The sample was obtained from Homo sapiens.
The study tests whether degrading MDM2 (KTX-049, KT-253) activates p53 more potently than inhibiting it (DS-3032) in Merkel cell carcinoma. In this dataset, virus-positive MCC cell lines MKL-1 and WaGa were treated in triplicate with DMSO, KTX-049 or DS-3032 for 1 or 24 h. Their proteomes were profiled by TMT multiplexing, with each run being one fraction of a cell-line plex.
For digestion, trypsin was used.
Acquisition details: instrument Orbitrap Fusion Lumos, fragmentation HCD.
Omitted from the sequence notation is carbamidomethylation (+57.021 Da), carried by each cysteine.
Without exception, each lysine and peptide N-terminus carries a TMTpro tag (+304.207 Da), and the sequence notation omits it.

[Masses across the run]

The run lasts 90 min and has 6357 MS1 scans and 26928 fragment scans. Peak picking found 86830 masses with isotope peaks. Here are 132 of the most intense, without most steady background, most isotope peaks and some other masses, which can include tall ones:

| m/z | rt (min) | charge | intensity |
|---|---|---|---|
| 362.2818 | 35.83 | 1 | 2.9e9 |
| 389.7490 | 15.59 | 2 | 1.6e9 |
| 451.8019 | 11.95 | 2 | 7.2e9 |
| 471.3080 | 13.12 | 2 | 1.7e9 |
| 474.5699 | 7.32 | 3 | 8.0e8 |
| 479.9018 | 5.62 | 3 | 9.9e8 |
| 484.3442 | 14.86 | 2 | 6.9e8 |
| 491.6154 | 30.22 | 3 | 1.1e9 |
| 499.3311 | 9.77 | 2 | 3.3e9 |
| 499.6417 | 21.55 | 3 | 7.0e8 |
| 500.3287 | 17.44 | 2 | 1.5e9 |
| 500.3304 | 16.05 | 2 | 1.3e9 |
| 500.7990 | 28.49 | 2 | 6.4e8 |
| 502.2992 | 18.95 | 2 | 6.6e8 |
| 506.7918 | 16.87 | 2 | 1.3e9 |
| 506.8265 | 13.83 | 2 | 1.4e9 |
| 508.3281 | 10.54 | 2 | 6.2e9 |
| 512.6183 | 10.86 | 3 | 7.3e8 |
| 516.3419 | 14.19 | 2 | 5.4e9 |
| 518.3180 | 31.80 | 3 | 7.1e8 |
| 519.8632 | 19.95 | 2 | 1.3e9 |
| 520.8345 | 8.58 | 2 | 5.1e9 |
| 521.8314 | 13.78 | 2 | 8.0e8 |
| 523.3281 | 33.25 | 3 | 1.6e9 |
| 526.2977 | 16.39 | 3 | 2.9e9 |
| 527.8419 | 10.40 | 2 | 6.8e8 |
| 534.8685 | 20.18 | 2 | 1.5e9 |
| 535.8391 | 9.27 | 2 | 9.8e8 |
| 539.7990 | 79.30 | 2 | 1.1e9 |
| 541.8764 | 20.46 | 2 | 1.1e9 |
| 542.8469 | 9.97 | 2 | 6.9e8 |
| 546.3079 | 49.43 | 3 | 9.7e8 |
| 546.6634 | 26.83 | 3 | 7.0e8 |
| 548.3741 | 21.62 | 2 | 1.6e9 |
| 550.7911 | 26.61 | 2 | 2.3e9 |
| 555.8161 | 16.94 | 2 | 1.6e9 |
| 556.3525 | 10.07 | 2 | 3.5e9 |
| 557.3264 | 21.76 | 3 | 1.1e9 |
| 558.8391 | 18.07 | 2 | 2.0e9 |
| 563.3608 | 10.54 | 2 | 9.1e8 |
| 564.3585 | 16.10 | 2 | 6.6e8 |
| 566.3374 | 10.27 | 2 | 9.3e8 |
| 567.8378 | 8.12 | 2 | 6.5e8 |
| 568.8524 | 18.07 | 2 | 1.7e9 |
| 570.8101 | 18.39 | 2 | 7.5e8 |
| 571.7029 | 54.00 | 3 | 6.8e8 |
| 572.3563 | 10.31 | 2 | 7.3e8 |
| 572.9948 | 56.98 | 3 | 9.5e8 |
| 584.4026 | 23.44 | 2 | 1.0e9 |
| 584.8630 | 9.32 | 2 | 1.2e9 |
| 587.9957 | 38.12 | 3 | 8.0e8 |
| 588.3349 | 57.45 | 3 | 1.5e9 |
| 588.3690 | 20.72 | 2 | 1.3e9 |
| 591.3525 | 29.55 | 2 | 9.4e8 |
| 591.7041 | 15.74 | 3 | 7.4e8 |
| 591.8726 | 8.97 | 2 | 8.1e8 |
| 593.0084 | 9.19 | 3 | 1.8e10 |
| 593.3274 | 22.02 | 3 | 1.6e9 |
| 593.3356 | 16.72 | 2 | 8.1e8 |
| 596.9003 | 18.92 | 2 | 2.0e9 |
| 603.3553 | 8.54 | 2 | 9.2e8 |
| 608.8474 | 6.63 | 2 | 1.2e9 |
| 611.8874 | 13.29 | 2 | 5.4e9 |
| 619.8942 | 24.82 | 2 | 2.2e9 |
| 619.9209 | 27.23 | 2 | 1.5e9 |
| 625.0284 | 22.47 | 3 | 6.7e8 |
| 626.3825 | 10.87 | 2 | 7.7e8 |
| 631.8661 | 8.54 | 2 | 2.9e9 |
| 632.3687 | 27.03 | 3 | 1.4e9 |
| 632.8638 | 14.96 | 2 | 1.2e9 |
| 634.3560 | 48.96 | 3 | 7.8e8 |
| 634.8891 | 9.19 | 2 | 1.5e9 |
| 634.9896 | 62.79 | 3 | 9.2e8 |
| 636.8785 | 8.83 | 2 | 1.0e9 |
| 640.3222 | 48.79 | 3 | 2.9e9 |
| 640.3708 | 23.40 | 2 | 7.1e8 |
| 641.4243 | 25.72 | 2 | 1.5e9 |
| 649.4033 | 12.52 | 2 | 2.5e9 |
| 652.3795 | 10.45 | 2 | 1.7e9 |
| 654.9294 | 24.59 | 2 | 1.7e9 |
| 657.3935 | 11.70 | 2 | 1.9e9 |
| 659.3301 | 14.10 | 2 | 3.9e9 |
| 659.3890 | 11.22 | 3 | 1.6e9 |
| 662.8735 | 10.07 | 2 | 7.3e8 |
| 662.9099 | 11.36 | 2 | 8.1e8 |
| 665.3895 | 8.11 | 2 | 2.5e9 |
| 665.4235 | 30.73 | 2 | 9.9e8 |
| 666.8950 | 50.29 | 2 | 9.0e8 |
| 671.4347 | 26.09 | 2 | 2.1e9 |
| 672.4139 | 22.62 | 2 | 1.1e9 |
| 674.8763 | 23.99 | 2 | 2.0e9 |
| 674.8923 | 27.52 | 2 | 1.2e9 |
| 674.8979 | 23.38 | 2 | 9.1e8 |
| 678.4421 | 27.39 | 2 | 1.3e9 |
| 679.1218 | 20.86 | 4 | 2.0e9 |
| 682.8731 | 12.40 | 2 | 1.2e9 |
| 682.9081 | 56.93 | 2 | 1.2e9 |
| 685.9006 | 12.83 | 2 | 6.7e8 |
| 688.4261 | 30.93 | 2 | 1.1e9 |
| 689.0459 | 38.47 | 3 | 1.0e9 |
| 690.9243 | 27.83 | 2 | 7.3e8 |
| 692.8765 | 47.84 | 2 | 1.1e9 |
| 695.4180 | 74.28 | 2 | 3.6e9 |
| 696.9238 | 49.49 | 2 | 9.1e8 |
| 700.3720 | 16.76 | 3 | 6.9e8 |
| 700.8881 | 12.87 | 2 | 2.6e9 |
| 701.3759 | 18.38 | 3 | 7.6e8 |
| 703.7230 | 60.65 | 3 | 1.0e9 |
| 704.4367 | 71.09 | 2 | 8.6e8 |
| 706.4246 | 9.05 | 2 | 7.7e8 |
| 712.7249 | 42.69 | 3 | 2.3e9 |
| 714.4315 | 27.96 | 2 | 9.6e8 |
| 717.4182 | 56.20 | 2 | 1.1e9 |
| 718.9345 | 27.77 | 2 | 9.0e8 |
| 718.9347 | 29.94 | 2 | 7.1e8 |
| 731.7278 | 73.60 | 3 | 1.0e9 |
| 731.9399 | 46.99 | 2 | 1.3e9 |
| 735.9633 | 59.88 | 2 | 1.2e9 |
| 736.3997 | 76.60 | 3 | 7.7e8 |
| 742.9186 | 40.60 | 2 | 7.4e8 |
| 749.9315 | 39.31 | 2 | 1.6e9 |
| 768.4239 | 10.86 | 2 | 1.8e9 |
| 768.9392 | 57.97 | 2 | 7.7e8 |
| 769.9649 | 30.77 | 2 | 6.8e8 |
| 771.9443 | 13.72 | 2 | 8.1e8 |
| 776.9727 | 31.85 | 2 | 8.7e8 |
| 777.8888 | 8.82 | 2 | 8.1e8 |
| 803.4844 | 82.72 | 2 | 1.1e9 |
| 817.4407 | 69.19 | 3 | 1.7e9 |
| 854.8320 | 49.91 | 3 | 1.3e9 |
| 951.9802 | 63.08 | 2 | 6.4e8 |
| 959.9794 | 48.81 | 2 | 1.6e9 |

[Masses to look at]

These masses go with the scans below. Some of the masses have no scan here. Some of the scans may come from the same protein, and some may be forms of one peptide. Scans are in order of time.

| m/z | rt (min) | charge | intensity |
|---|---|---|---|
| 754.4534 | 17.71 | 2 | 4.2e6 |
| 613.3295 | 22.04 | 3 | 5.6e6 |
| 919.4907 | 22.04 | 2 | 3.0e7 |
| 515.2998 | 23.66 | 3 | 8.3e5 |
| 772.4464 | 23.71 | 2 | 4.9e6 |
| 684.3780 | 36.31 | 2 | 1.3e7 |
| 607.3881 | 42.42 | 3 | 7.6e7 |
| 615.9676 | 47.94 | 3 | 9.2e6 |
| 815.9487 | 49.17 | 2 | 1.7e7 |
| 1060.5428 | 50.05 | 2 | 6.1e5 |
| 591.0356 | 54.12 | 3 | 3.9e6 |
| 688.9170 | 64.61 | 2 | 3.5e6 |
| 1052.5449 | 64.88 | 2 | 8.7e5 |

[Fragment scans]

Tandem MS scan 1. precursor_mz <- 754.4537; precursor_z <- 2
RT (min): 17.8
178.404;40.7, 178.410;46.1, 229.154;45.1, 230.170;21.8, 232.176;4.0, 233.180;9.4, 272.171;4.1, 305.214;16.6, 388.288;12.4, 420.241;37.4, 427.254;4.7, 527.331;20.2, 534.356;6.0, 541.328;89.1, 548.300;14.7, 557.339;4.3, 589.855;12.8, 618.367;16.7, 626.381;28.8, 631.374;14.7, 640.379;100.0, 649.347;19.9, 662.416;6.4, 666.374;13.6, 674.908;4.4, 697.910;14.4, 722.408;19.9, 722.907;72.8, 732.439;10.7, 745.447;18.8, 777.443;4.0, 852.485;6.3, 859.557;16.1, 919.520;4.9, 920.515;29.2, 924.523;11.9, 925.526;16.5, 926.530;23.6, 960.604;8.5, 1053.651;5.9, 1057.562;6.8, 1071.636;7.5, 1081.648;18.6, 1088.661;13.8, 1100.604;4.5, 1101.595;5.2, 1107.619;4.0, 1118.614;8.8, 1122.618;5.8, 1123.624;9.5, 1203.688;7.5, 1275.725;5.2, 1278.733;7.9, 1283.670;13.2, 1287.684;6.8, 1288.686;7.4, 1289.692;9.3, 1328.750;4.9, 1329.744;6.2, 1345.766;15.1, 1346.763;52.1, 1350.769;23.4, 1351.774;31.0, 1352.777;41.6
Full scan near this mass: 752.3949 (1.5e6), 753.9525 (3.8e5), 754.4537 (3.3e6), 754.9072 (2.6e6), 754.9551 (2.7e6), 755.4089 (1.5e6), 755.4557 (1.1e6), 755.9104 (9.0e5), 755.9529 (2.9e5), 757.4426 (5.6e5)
First choice: DQTKPTPL
Confidence: 99%
Lower-ranked matches: none
Annotated peaks: 229.154 = y2 | 305.214 = intact tag | 420.241 = b1 | 427.254 = y4 | 541.328 = b4^2 | 548.300 = b2 | 589.855 = b5^2 | 631.374 = b6-H2O^2 | 640.379 = b6^2 | 649.347 = b3 | 662.416 = internal-QTK | 745.447 = parent-H2O^2 | 859.557 = y5 | 960.604 = y6 | 1053.651 = a4 | 1071.636 = y7-NH3 | 1081.648 = b4 | 1088.661 = y7

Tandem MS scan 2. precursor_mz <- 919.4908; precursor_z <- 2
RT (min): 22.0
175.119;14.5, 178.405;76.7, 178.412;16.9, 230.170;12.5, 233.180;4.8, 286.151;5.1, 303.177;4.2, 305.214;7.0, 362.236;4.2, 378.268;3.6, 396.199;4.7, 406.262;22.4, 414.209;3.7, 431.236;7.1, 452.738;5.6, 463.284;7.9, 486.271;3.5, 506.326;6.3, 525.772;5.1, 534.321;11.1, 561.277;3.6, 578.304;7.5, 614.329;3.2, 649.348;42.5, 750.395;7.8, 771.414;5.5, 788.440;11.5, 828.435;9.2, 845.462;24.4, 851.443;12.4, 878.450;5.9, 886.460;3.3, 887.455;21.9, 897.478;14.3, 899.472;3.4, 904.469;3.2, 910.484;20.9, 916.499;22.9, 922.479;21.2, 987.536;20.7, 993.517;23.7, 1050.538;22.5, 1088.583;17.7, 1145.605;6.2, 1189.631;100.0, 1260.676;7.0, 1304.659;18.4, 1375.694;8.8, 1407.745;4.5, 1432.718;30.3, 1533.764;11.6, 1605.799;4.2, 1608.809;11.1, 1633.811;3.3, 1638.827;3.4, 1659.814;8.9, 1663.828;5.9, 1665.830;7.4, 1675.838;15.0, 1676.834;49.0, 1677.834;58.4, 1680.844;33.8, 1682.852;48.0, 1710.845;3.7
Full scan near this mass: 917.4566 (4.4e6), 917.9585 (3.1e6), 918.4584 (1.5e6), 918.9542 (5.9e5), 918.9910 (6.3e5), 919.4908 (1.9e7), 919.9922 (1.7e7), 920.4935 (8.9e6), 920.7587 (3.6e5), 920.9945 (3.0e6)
First choice: TGADTTAAGPLFQQR
Confidence: 99%
Lower-ranked matches: none
Annotated peaks: 175.119 = y1 | 286.151 = y2-NH3 | 303.177 = y2 | 305.214 = intact tag | 378.268 = a1 | 406.262 = b1 | 414.209 = y3-NH3 | 431.236 = y3 | 463.284 = b2 | 486.271 = internal-PLFQ | 506.326 = a3 | 534.321 = b3 | 561.277 = y4-NH3 | 578.304 = y4 | 614.329 = internal-PLFQQ | 649.348 = b4 | 750.395 = b5 | 771.414 = y6-NH3 | 788.440 = y6 | 828.435 = y7-NH3 | 845.462 = y7 | 851.443 = b6 | 899.472 = y8-NH3 | 904.469 = b7-H2O | 910.484 = parent-H2O^2 | 916.499 = y8 | 922.479 = b7 | 987.536 = y9 | 993.517 = b8 | 1050.538 = b9 | 1088.583 = y10 | 1189.631 = y11 | 1260.676 = b11 | 1304.659 = y12 | 1375.694 = y13 | 1407.745 = b12 | 1432.718 = y14

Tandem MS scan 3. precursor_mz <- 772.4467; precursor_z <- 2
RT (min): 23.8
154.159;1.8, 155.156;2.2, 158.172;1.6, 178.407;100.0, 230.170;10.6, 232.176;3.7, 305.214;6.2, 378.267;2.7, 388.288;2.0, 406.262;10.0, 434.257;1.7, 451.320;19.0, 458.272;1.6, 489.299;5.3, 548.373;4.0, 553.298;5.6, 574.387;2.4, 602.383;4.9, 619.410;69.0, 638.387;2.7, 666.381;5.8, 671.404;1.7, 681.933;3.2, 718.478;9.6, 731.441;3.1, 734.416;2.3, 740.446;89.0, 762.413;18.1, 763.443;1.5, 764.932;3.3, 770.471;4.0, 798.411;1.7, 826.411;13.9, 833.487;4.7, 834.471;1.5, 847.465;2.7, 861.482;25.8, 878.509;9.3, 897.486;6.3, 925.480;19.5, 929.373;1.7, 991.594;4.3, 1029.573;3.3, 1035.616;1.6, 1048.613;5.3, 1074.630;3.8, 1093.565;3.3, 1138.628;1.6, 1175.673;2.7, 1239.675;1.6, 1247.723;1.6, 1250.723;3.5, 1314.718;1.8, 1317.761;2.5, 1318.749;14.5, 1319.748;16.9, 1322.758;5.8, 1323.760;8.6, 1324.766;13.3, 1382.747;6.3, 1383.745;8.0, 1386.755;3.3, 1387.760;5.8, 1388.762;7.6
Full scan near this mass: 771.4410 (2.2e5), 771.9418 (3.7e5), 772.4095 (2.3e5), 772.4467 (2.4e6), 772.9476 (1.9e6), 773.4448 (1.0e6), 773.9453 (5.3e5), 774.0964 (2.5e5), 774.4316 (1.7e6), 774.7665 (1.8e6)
First choice: TM(ox)ICVPAK
Confidence: 99%
Lower-ranked matches: none
Annotated peaks: 305.214 = intact tag | 378.267 = a1 | 406.262 = b1 | 451.320 = y1 | 489.299 = b2-CH4SO | 553.298 = b2 | 602.383 = y3-NH3 | 619.410 = y3 | 638.387 = a3 | 666.381 = b3 | 718.478 = y4 | 740.446 = parent-CH4SO^2 | 762.413 = b4-CH4SO | 763.443 = parent-H2O^2 | 826.411 = b4 | 861.482 = y5-NH3 | 878.509 = y5 | 897.486 = a5 | 925.480 = b5 | 991.594 = y6 | 1029.573 = b7-CH4SO | 1074.630 = y7-CH4SO | 1093.565 = b7 | 1138.628 = y7

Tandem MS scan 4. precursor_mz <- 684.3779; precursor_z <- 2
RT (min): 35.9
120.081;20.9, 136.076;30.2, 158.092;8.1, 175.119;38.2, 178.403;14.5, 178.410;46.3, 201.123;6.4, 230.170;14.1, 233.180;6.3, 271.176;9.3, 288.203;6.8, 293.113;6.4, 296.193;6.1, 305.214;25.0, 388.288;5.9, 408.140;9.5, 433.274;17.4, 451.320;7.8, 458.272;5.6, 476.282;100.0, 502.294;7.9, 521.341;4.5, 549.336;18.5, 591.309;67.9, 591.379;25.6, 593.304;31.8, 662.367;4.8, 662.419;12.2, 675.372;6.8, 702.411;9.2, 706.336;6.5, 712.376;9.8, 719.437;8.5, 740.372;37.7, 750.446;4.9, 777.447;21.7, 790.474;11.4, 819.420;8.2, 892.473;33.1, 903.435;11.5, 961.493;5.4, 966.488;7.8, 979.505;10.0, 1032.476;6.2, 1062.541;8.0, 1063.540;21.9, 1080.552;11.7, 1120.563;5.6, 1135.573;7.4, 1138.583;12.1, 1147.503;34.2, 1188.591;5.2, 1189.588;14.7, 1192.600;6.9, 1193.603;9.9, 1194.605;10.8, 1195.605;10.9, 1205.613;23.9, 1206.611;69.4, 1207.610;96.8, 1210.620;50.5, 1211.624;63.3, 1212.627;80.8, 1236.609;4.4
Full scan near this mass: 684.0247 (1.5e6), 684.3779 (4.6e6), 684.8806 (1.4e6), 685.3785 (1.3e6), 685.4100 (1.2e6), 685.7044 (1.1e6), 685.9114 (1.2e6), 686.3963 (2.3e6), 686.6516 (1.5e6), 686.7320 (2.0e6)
First choice: PFLDDSTLR
Confidence: 99%
Lower-ranked matches: none
Annotated peaks: 120.081 = immonium F | 158.092 = y1-NH3 | 175.119 = y1 | 271.176 = y2-NH3 | 288.203 = y2 | 305.214 = intact tag | 458.272 = y4-H2O | 476.282 = y4 | 521.341 = a2 | 549.336 = b2 | 591.309 = y5 | 662.419 = b3 | 675.372 = parent-H2O^2 | 706.336 = y6 | 777.447 = b4 | 819.420 = y7 | 892.473 = b5 | 961.493 = b6-H2O | 966.488 = y8 | 979.505 = b6 | 1062.541 = b7-H2O | 1080.552 = b7

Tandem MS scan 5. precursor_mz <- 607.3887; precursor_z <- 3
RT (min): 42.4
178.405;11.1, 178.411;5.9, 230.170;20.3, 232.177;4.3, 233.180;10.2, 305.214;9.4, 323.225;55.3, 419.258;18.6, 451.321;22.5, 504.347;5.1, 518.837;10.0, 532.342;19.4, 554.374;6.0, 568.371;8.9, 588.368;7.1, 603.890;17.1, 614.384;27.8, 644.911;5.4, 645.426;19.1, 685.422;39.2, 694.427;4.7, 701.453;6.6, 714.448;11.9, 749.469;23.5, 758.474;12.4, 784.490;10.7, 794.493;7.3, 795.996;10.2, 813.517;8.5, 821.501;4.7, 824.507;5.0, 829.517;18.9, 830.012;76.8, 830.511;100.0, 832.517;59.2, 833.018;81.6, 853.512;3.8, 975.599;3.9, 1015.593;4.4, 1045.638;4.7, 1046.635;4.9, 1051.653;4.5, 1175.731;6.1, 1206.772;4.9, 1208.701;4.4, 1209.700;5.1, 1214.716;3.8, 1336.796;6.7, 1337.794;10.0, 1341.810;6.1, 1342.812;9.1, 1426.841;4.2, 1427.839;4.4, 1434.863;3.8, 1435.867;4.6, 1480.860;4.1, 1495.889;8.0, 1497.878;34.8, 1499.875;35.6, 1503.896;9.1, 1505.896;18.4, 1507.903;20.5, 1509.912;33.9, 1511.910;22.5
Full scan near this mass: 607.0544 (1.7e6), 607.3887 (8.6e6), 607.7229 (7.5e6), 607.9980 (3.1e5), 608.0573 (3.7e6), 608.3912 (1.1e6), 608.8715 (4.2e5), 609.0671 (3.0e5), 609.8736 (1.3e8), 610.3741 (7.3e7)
First choice: NLLEKYK
Confidence: 99%
Lower-ranked matches: none
Annotated peaks: 305.214 = intact tag | 419.258 = b1 | 451.321 = y1 | 504.347 = a2 | 532.342 = b2 | 588.368 = y4^2 | 603.890 = b5^2 | 614.384 = y2 | 644.911 = y5^2 | 645.426 = b3 | 685.422 = b6^2 | 701.453 = y6^2 | 1175.731 = y4 | 1206.772 = b5

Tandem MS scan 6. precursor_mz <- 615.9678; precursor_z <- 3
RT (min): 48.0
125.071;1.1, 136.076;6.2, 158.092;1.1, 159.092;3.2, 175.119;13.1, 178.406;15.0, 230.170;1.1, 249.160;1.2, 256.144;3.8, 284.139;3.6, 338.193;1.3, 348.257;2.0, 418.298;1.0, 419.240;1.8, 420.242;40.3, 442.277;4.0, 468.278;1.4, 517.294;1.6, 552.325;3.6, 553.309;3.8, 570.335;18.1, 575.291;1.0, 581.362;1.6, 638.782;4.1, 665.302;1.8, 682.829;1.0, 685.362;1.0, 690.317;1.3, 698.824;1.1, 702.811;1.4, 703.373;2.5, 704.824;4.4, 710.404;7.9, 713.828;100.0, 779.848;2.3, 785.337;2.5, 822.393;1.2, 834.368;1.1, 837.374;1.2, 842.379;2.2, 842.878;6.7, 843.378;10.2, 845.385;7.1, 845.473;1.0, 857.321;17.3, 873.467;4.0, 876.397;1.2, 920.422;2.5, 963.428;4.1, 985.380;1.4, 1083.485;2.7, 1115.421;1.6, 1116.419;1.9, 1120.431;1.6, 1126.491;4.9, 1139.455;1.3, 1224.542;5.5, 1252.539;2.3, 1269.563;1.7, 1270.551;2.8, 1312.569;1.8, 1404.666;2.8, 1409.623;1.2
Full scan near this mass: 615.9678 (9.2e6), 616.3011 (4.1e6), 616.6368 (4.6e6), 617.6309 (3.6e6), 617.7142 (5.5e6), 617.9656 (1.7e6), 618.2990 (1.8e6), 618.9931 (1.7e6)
First choice: DPWYSWDQPGLR + a sodium ion in place of a proton (+21.982 Da) (site open)
Confidence: 90%
Lower-ranked matches: none
Annotated peaks: 136.076 = immonium Y | 158.092 = y1-NH3 | 159.092 = immonium W | 175.119 = y1 | 256.144 = internal-PW-CO | 284.139 = internal-PW | 420.242 = b1 | 442.277 = y4 | 517.294 = b2 | 553.309 = y5-NH3 | 570.335 = y5 | 665.302 = y10^2 | 685.362 = b3-H2O | 690.317 = y6-NH3 | 703.373 = b3 | 704.824 = y11-H2O^2 | 713.828 = y11^2 | 857.321 = internal-PWYSWD(na) | 876.397 = y7-NH3 | 963.428 = y8-NH3 | 1126.491 = y9-NH3 | 1312.569 = y10-NH3 | 1409.623 = y11-NH3

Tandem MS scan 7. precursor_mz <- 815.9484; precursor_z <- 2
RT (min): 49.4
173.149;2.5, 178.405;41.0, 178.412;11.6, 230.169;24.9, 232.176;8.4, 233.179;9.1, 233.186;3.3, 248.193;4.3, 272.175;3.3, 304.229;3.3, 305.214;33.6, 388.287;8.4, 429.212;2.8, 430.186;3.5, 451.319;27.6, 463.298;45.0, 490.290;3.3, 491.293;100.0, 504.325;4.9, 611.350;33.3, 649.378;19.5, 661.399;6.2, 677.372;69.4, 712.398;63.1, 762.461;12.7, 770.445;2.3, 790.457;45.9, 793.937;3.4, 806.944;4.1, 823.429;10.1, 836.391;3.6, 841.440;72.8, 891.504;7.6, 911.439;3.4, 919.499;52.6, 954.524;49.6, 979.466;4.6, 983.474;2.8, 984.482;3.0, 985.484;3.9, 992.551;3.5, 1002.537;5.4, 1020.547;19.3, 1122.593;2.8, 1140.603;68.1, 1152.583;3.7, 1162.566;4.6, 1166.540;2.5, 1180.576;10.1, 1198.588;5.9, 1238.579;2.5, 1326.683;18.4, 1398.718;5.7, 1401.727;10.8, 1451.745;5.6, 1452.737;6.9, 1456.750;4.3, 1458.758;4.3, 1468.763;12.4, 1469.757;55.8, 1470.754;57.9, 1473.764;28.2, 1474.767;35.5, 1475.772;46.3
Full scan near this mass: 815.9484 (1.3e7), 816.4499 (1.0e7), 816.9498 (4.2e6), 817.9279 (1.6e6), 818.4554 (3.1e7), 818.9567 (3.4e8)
First choice: WWIETCK
Confidence: 99%
Lower-ranked matches: none
Annotated peaks: 305.214 = intact tag | 429.212 = internal-WIE | 451.319 = y1 | 463.298 = a1 | 491.293 = b1 | 611.350 = y2 | 649.378 = a2 | 677.372 = b2 | 712.398 = y3 | 762.461 = a3 | 790.457 = b3 | 806.944 = parent-H2O^2 | 823.429 = y4-H2O | 841.440 = y4 | 891.504 = a4 | 919.499 = b4 | 954.524 = y5 | 992.551 = a5 | 1002.537 = b5-H2O | 1020.547 = b5 | 1122.593 = y6-H2O | 1140.603 = y6 | 1152.583 = a6 | 1162.566 = b6-H2O | 1180.576 = b6

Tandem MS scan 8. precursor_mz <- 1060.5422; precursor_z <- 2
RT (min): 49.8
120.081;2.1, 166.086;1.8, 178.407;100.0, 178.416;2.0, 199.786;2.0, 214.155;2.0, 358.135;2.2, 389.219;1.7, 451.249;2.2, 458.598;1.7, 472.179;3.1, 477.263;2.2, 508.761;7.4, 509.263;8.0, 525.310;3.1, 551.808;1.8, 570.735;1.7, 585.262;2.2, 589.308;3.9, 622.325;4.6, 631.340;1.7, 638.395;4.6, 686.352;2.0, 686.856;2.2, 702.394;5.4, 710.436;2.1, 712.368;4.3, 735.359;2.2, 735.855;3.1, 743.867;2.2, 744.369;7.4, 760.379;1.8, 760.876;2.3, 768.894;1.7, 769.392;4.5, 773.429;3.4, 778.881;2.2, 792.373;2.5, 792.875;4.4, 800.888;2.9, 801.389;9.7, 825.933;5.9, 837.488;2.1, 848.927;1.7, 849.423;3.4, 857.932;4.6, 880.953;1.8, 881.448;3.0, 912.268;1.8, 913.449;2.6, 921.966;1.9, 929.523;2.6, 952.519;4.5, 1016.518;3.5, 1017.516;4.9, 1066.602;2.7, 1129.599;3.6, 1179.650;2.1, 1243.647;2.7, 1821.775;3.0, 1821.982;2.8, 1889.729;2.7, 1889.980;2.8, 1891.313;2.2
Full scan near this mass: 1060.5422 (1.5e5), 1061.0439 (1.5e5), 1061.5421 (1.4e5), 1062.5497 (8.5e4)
First choice: M(ox)HIAQDINQDNLQLF
Confidence: 95%
Lower-ranked matches: none
Annotated peaks: 120.081 = immonium F | 166.086 = y1 | 389.219 = y3-H2O | 525.310 = b2-CH4SO | 589.308 = b2 | 622.325 = b8^2 | 638.395 = b3-CH4SO | 686.352 = b9^2 | 686.856 = b9^2+i | 702.394 = b3 | 735.359 = b10-NH3^2 | 735.855 = b10-NH3^2+i | 743.867 = b10^2 | 773.429 = b4 | 792.373 = b11-NH3^2 | 792.875 = b11-NH3^2+i | 800.888 = b11^2 | 837.488 = b5-CH4SO | 952.519 = b6-CH4SO | 1016.518 = b6 | 1129.599 = b7 | 1179.650 = b8-CH4SO | 1243.647 = b8

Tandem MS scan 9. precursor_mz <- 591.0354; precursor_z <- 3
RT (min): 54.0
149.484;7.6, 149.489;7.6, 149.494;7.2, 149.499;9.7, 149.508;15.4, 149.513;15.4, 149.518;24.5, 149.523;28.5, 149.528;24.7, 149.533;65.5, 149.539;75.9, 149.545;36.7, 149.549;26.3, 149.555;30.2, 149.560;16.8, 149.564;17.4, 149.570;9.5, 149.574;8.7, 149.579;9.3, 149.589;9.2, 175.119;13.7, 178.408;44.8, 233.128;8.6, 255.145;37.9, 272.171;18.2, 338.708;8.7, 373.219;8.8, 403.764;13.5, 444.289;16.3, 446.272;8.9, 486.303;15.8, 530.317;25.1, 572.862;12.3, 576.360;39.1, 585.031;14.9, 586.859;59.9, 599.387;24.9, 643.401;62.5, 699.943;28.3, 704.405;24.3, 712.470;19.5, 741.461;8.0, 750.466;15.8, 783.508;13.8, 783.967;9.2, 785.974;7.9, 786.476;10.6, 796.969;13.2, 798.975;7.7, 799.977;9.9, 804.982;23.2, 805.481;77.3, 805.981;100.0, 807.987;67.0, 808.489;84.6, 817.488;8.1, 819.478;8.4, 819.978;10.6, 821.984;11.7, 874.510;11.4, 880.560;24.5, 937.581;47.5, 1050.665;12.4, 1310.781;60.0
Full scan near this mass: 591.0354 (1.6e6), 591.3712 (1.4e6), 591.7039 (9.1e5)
First choice: RPYLGPALLLTPR
Confidence: 99%
Lower-ranked matches: none
Annotated peaks: 175.119 = y1 | 255.145 = y2-NH3 | 272.171 = y2 | 373.219 = y3 | 446.272 = b5^2 | 486.303 = y4 | 530.317 = b7^2 | 585.031 = parent-H2O^3 | 586.859 = b8^2 | 599.387 = y5 | 643.401 = b9^2 | 699.943 = b10^2 | 704.405 = b3-NH3 | 712.470 = y6 | 741.461 = b11-H2O^2 | 750.466 = b11^2 | 783.508 = y7 | 817.488 = b4-NH3 | 874.510 = b5-NH3 | 880.560 = y8 | 937.581 = y9 | 1050.665 = y10 | 1310.781 = y12

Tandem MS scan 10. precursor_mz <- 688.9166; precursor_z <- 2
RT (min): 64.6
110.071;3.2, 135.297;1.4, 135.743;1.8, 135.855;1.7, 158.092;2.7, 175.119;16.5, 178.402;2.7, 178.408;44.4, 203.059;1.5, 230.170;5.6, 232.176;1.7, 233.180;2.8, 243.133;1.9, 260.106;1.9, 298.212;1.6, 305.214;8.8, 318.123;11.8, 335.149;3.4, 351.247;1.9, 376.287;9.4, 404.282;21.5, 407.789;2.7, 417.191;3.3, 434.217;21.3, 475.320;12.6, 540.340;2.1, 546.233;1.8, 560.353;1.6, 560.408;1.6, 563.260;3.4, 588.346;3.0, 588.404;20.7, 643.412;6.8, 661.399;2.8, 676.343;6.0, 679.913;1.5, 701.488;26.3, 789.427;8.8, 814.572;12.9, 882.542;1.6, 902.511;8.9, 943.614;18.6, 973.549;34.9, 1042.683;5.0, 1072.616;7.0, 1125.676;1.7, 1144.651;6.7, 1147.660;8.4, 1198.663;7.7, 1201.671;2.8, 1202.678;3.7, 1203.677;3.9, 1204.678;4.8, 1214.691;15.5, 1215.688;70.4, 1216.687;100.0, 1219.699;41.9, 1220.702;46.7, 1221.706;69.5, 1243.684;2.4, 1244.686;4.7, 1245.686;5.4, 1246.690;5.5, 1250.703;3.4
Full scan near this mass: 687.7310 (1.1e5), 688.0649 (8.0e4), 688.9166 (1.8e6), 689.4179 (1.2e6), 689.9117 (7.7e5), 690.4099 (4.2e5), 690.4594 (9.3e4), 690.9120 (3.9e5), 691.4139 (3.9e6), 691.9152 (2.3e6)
First choice: VALLLEVCR
Confidence: 99%
Lower-ranked matches: none
Annotated peaks: 158.092 = y1-NH3 | 175.119 = y1 | 298.212 = internal-ALL | 305.214 = intact tag | 318.123 = y2-NH3 | 335.149 = y2 | 376.287 = a1 | 404.282 = b1 | 417.191 = y3-NH3 | 434.217 = y3 | 475.320 = b2 | 546.233 = y4-NH3 | 560.408 = a3 | 563.260 = y4 | 588.404 = b3 | 676.343 = y5 | 679.913 = parent-H2O^2 | 701.488 = b4 | 789.427 = y6 | 814.572 = b5 | 902.511 = y7 | 943.614 = b6 | 973.549 = y8 | 1042.683 = b7

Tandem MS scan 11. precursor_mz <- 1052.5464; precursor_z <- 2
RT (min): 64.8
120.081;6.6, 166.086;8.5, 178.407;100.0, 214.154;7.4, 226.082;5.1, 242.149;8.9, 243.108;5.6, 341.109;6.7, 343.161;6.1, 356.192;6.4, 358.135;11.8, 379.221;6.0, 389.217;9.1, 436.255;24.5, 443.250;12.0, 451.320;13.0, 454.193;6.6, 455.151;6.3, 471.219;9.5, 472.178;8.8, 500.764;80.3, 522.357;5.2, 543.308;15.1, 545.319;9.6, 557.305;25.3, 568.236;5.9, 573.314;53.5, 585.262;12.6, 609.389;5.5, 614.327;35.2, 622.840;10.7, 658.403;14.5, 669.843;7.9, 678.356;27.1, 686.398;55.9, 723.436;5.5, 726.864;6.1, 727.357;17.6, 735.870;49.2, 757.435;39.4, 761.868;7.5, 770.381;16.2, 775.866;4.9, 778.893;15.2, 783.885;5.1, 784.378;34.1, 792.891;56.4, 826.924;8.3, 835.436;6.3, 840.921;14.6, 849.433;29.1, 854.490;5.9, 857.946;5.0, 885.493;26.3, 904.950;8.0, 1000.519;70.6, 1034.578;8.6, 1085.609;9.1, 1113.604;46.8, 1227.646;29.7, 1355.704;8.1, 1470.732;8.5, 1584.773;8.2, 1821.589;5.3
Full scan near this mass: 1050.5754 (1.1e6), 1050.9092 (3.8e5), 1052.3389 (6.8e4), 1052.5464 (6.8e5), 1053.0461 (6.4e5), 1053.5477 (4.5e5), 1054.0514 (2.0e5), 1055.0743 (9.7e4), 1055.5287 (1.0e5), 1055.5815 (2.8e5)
Against scan 8, the neutral mass is about 15.99 Da lighter. The peaks in common include scan 8's y1. Shifted by that mass: that scan's b2 to 573.314, b3 to 686.398, b4 to 757.435, b6 to 1000.519, b7 to 1113.604.
First choice: MHIAQDINQDNLQLF
Confidence: 99%
Lower-ranked matches: none
Annotated peaks: 120.081 = immonium F | 166.086 = y1 | 214.154 = internal-LQ-CO | 242.149 = internal-LQ | 243.108 = internal-NQ | 343.161 = internal-DIN | 356.192 = internal-INQ | 358.135 = internal-NQD | 389.217 = y3-H2O | 436.255 = b1 | 471.219 = internal-QDIN | 472.178 = internal-NQDN | 545.319 = a2 | 557.305 = b7^2 | 573.314 = b2 | 614.327 = b8^2 | 658.403 = a3 | 669.843 = b9-NH3^2 | 678.356 = b9^2 | 686.398 = b3 | 726.864 = b10-H2O^2 | 727.357 = b10-NH3^2 | 735.870 = b10^2 | 757.435 = b4 | 783.885 = b11-H2O^2 | 784.378 = b11-NH3^2 | 792.891 = b11^2 | 840.921 = b12-NH3^2 | 849.433 = b12^2 | 885.493 = b5 | 904.950 = b13-NH3^2 | 1000.519 = b6 | 1085.609 = a7 | 1113.604 = b7 | 1227.646 = b8 | 1355.704 = b9 | 1470.732 = b10 | 1584.773 = b11

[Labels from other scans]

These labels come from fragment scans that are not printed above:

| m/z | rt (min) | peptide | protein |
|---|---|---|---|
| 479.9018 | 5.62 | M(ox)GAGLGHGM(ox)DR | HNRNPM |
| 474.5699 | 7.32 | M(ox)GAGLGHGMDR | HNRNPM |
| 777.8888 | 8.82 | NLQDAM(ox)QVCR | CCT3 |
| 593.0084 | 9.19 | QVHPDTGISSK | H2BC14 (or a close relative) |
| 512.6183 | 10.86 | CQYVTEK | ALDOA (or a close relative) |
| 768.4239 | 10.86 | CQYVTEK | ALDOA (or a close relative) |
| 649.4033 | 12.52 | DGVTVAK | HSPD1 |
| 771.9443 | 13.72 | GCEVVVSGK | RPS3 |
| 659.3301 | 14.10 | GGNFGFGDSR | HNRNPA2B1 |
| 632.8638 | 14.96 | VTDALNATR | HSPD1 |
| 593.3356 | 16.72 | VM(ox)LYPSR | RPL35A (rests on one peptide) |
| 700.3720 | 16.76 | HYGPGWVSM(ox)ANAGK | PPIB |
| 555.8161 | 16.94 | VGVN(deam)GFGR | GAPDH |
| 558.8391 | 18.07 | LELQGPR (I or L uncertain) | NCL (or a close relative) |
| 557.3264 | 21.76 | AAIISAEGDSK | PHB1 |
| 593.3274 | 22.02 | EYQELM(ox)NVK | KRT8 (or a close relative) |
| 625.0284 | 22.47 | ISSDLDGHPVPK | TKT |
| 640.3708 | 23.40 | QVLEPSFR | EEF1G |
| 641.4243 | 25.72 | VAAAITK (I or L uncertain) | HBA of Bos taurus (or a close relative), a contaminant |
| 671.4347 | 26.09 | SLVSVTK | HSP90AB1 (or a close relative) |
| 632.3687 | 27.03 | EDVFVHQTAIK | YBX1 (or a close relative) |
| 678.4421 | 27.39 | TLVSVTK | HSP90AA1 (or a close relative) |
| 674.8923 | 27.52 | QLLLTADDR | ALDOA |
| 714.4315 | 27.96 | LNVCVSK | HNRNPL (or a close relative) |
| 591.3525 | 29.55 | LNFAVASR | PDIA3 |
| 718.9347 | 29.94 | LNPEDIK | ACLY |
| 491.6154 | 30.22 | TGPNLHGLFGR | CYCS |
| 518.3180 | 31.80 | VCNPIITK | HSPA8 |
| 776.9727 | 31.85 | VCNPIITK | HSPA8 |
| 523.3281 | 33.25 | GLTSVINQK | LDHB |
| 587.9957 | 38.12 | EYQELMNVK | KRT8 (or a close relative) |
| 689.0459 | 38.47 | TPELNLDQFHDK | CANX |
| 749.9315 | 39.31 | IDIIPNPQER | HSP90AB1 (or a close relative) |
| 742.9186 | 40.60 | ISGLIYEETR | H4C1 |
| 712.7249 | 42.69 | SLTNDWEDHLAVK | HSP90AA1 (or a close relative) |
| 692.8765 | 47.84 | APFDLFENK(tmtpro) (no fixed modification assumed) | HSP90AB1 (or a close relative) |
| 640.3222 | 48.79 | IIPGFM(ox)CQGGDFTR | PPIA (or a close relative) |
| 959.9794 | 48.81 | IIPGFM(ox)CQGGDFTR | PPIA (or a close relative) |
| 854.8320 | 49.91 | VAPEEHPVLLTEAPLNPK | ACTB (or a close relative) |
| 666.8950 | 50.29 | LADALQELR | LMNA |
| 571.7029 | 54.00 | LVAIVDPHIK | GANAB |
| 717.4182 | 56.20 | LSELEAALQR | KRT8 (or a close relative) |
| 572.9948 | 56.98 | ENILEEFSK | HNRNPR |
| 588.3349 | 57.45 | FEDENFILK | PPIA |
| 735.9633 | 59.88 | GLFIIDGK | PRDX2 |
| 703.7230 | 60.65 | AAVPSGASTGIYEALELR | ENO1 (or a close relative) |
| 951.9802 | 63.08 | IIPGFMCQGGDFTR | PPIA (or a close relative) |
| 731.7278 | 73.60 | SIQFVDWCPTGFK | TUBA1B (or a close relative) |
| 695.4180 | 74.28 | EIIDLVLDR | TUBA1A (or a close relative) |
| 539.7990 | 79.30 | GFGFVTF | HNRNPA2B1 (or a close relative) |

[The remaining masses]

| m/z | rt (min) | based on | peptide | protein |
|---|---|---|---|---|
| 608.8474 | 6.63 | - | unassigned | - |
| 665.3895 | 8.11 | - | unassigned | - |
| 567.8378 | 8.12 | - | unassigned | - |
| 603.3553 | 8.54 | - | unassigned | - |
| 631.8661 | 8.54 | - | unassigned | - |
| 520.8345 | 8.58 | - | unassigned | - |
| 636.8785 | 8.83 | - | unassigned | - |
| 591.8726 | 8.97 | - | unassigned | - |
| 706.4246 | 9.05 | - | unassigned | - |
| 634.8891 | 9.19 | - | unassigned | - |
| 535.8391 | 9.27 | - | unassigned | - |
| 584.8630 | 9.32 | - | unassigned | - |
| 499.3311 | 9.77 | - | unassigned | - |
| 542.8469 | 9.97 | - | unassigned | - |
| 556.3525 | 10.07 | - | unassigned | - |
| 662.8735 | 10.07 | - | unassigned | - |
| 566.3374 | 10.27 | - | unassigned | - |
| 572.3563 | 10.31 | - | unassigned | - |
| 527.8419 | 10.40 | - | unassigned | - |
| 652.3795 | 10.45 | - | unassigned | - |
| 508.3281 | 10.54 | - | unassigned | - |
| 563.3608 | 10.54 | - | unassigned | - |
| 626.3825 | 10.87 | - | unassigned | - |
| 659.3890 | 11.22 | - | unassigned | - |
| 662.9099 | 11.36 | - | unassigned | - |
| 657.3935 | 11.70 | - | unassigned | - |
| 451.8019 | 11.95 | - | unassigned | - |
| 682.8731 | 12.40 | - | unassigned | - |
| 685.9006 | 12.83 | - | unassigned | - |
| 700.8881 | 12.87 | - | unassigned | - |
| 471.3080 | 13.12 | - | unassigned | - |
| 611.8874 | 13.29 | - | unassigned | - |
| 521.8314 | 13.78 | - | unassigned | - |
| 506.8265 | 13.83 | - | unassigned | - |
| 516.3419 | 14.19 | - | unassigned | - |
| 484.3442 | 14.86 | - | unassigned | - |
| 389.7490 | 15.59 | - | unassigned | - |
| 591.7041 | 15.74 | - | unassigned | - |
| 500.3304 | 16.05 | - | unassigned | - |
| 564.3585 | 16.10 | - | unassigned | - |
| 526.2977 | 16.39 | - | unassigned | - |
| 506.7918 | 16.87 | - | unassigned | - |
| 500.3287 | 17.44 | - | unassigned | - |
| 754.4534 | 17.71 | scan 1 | DQTKPTPL | PRPF3 |
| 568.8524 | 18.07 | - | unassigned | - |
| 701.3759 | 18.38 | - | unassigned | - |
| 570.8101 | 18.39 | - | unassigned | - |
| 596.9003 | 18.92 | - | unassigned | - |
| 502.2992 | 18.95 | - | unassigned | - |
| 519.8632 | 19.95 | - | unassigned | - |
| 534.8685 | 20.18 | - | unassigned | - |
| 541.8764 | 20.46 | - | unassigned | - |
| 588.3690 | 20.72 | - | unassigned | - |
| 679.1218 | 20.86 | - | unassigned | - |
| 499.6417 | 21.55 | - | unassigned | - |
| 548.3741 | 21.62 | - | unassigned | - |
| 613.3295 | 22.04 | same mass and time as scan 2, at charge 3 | TGADTTAAGPLFQQR | PQBP1 |
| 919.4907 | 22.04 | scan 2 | TGADTTAAGPLFQQR | PQBP1 |
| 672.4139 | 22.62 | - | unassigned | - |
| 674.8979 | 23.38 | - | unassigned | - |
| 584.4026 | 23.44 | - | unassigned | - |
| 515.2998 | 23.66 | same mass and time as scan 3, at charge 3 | TM(ox)ICVPAK | POP1 |
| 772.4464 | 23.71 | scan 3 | TM(ox)ICVPAK | POP1 |
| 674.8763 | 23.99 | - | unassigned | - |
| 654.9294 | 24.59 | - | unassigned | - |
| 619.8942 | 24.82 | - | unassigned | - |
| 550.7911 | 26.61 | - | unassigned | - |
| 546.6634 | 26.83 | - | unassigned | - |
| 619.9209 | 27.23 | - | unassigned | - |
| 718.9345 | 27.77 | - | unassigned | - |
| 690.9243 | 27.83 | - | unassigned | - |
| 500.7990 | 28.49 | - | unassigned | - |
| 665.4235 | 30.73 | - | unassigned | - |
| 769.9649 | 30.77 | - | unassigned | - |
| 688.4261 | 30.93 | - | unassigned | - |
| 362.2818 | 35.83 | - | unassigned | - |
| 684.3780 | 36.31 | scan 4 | PFLDDSTLR | PRPF3 |
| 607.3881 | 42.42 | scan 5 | NLLEKYK | POP1 |
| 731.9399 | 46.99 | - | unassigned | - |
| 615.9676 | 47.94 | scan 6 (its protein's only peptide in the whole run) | DPWYSWDQPGLR and a sodium ion in place of a proton (+21.982 Da), position not fixed by the fragments | NDUFB8 (rests on one peptide) |
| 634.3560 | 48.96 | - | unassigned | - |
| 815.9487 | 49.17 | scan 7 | WWIETCK | POP1 |
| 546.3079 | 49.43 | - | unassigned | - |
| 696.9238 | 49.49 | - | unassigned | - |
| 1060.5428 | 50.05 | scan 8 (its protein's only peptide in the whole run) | M(ox)HIAQDINQDNLQLF | NDRG3 (rests on one peptide) |
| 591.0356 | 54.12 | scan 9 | RPYLGPALLLTPR | RAI1 |
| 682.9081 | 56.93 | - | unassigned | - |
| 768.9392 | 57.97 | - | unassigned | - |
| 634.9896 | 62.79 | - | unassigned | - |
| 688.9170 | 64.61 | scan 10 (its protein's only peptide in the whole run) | VALLLEVCR | RINL (rests on one peptide) |
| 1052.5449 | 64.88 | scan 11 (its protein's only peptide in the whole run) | MHIAQDINQDNLQLF | NDRG3 (rests on one peptide) |
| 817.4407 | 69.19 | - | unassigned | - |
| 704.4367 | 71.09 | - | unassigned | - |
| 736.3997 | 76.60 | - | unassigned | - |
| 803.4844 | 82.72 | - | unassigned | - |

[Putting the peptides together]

- Scans 1 and 4: 2 peptides of U4/U6 small nuclear ribonucleoprotein Prp3 (PRPF3, O43395). These scans cover residues 53-61 and 249-256 of its 683 residues.
- Scans 3, 5 and 7: 3 peptides of Ribonucleases P/MRP protein subunit POP1 (POP1, Q99575). These scans cover residues 466-472, 679-685 and 873-880 of its 1024 residues.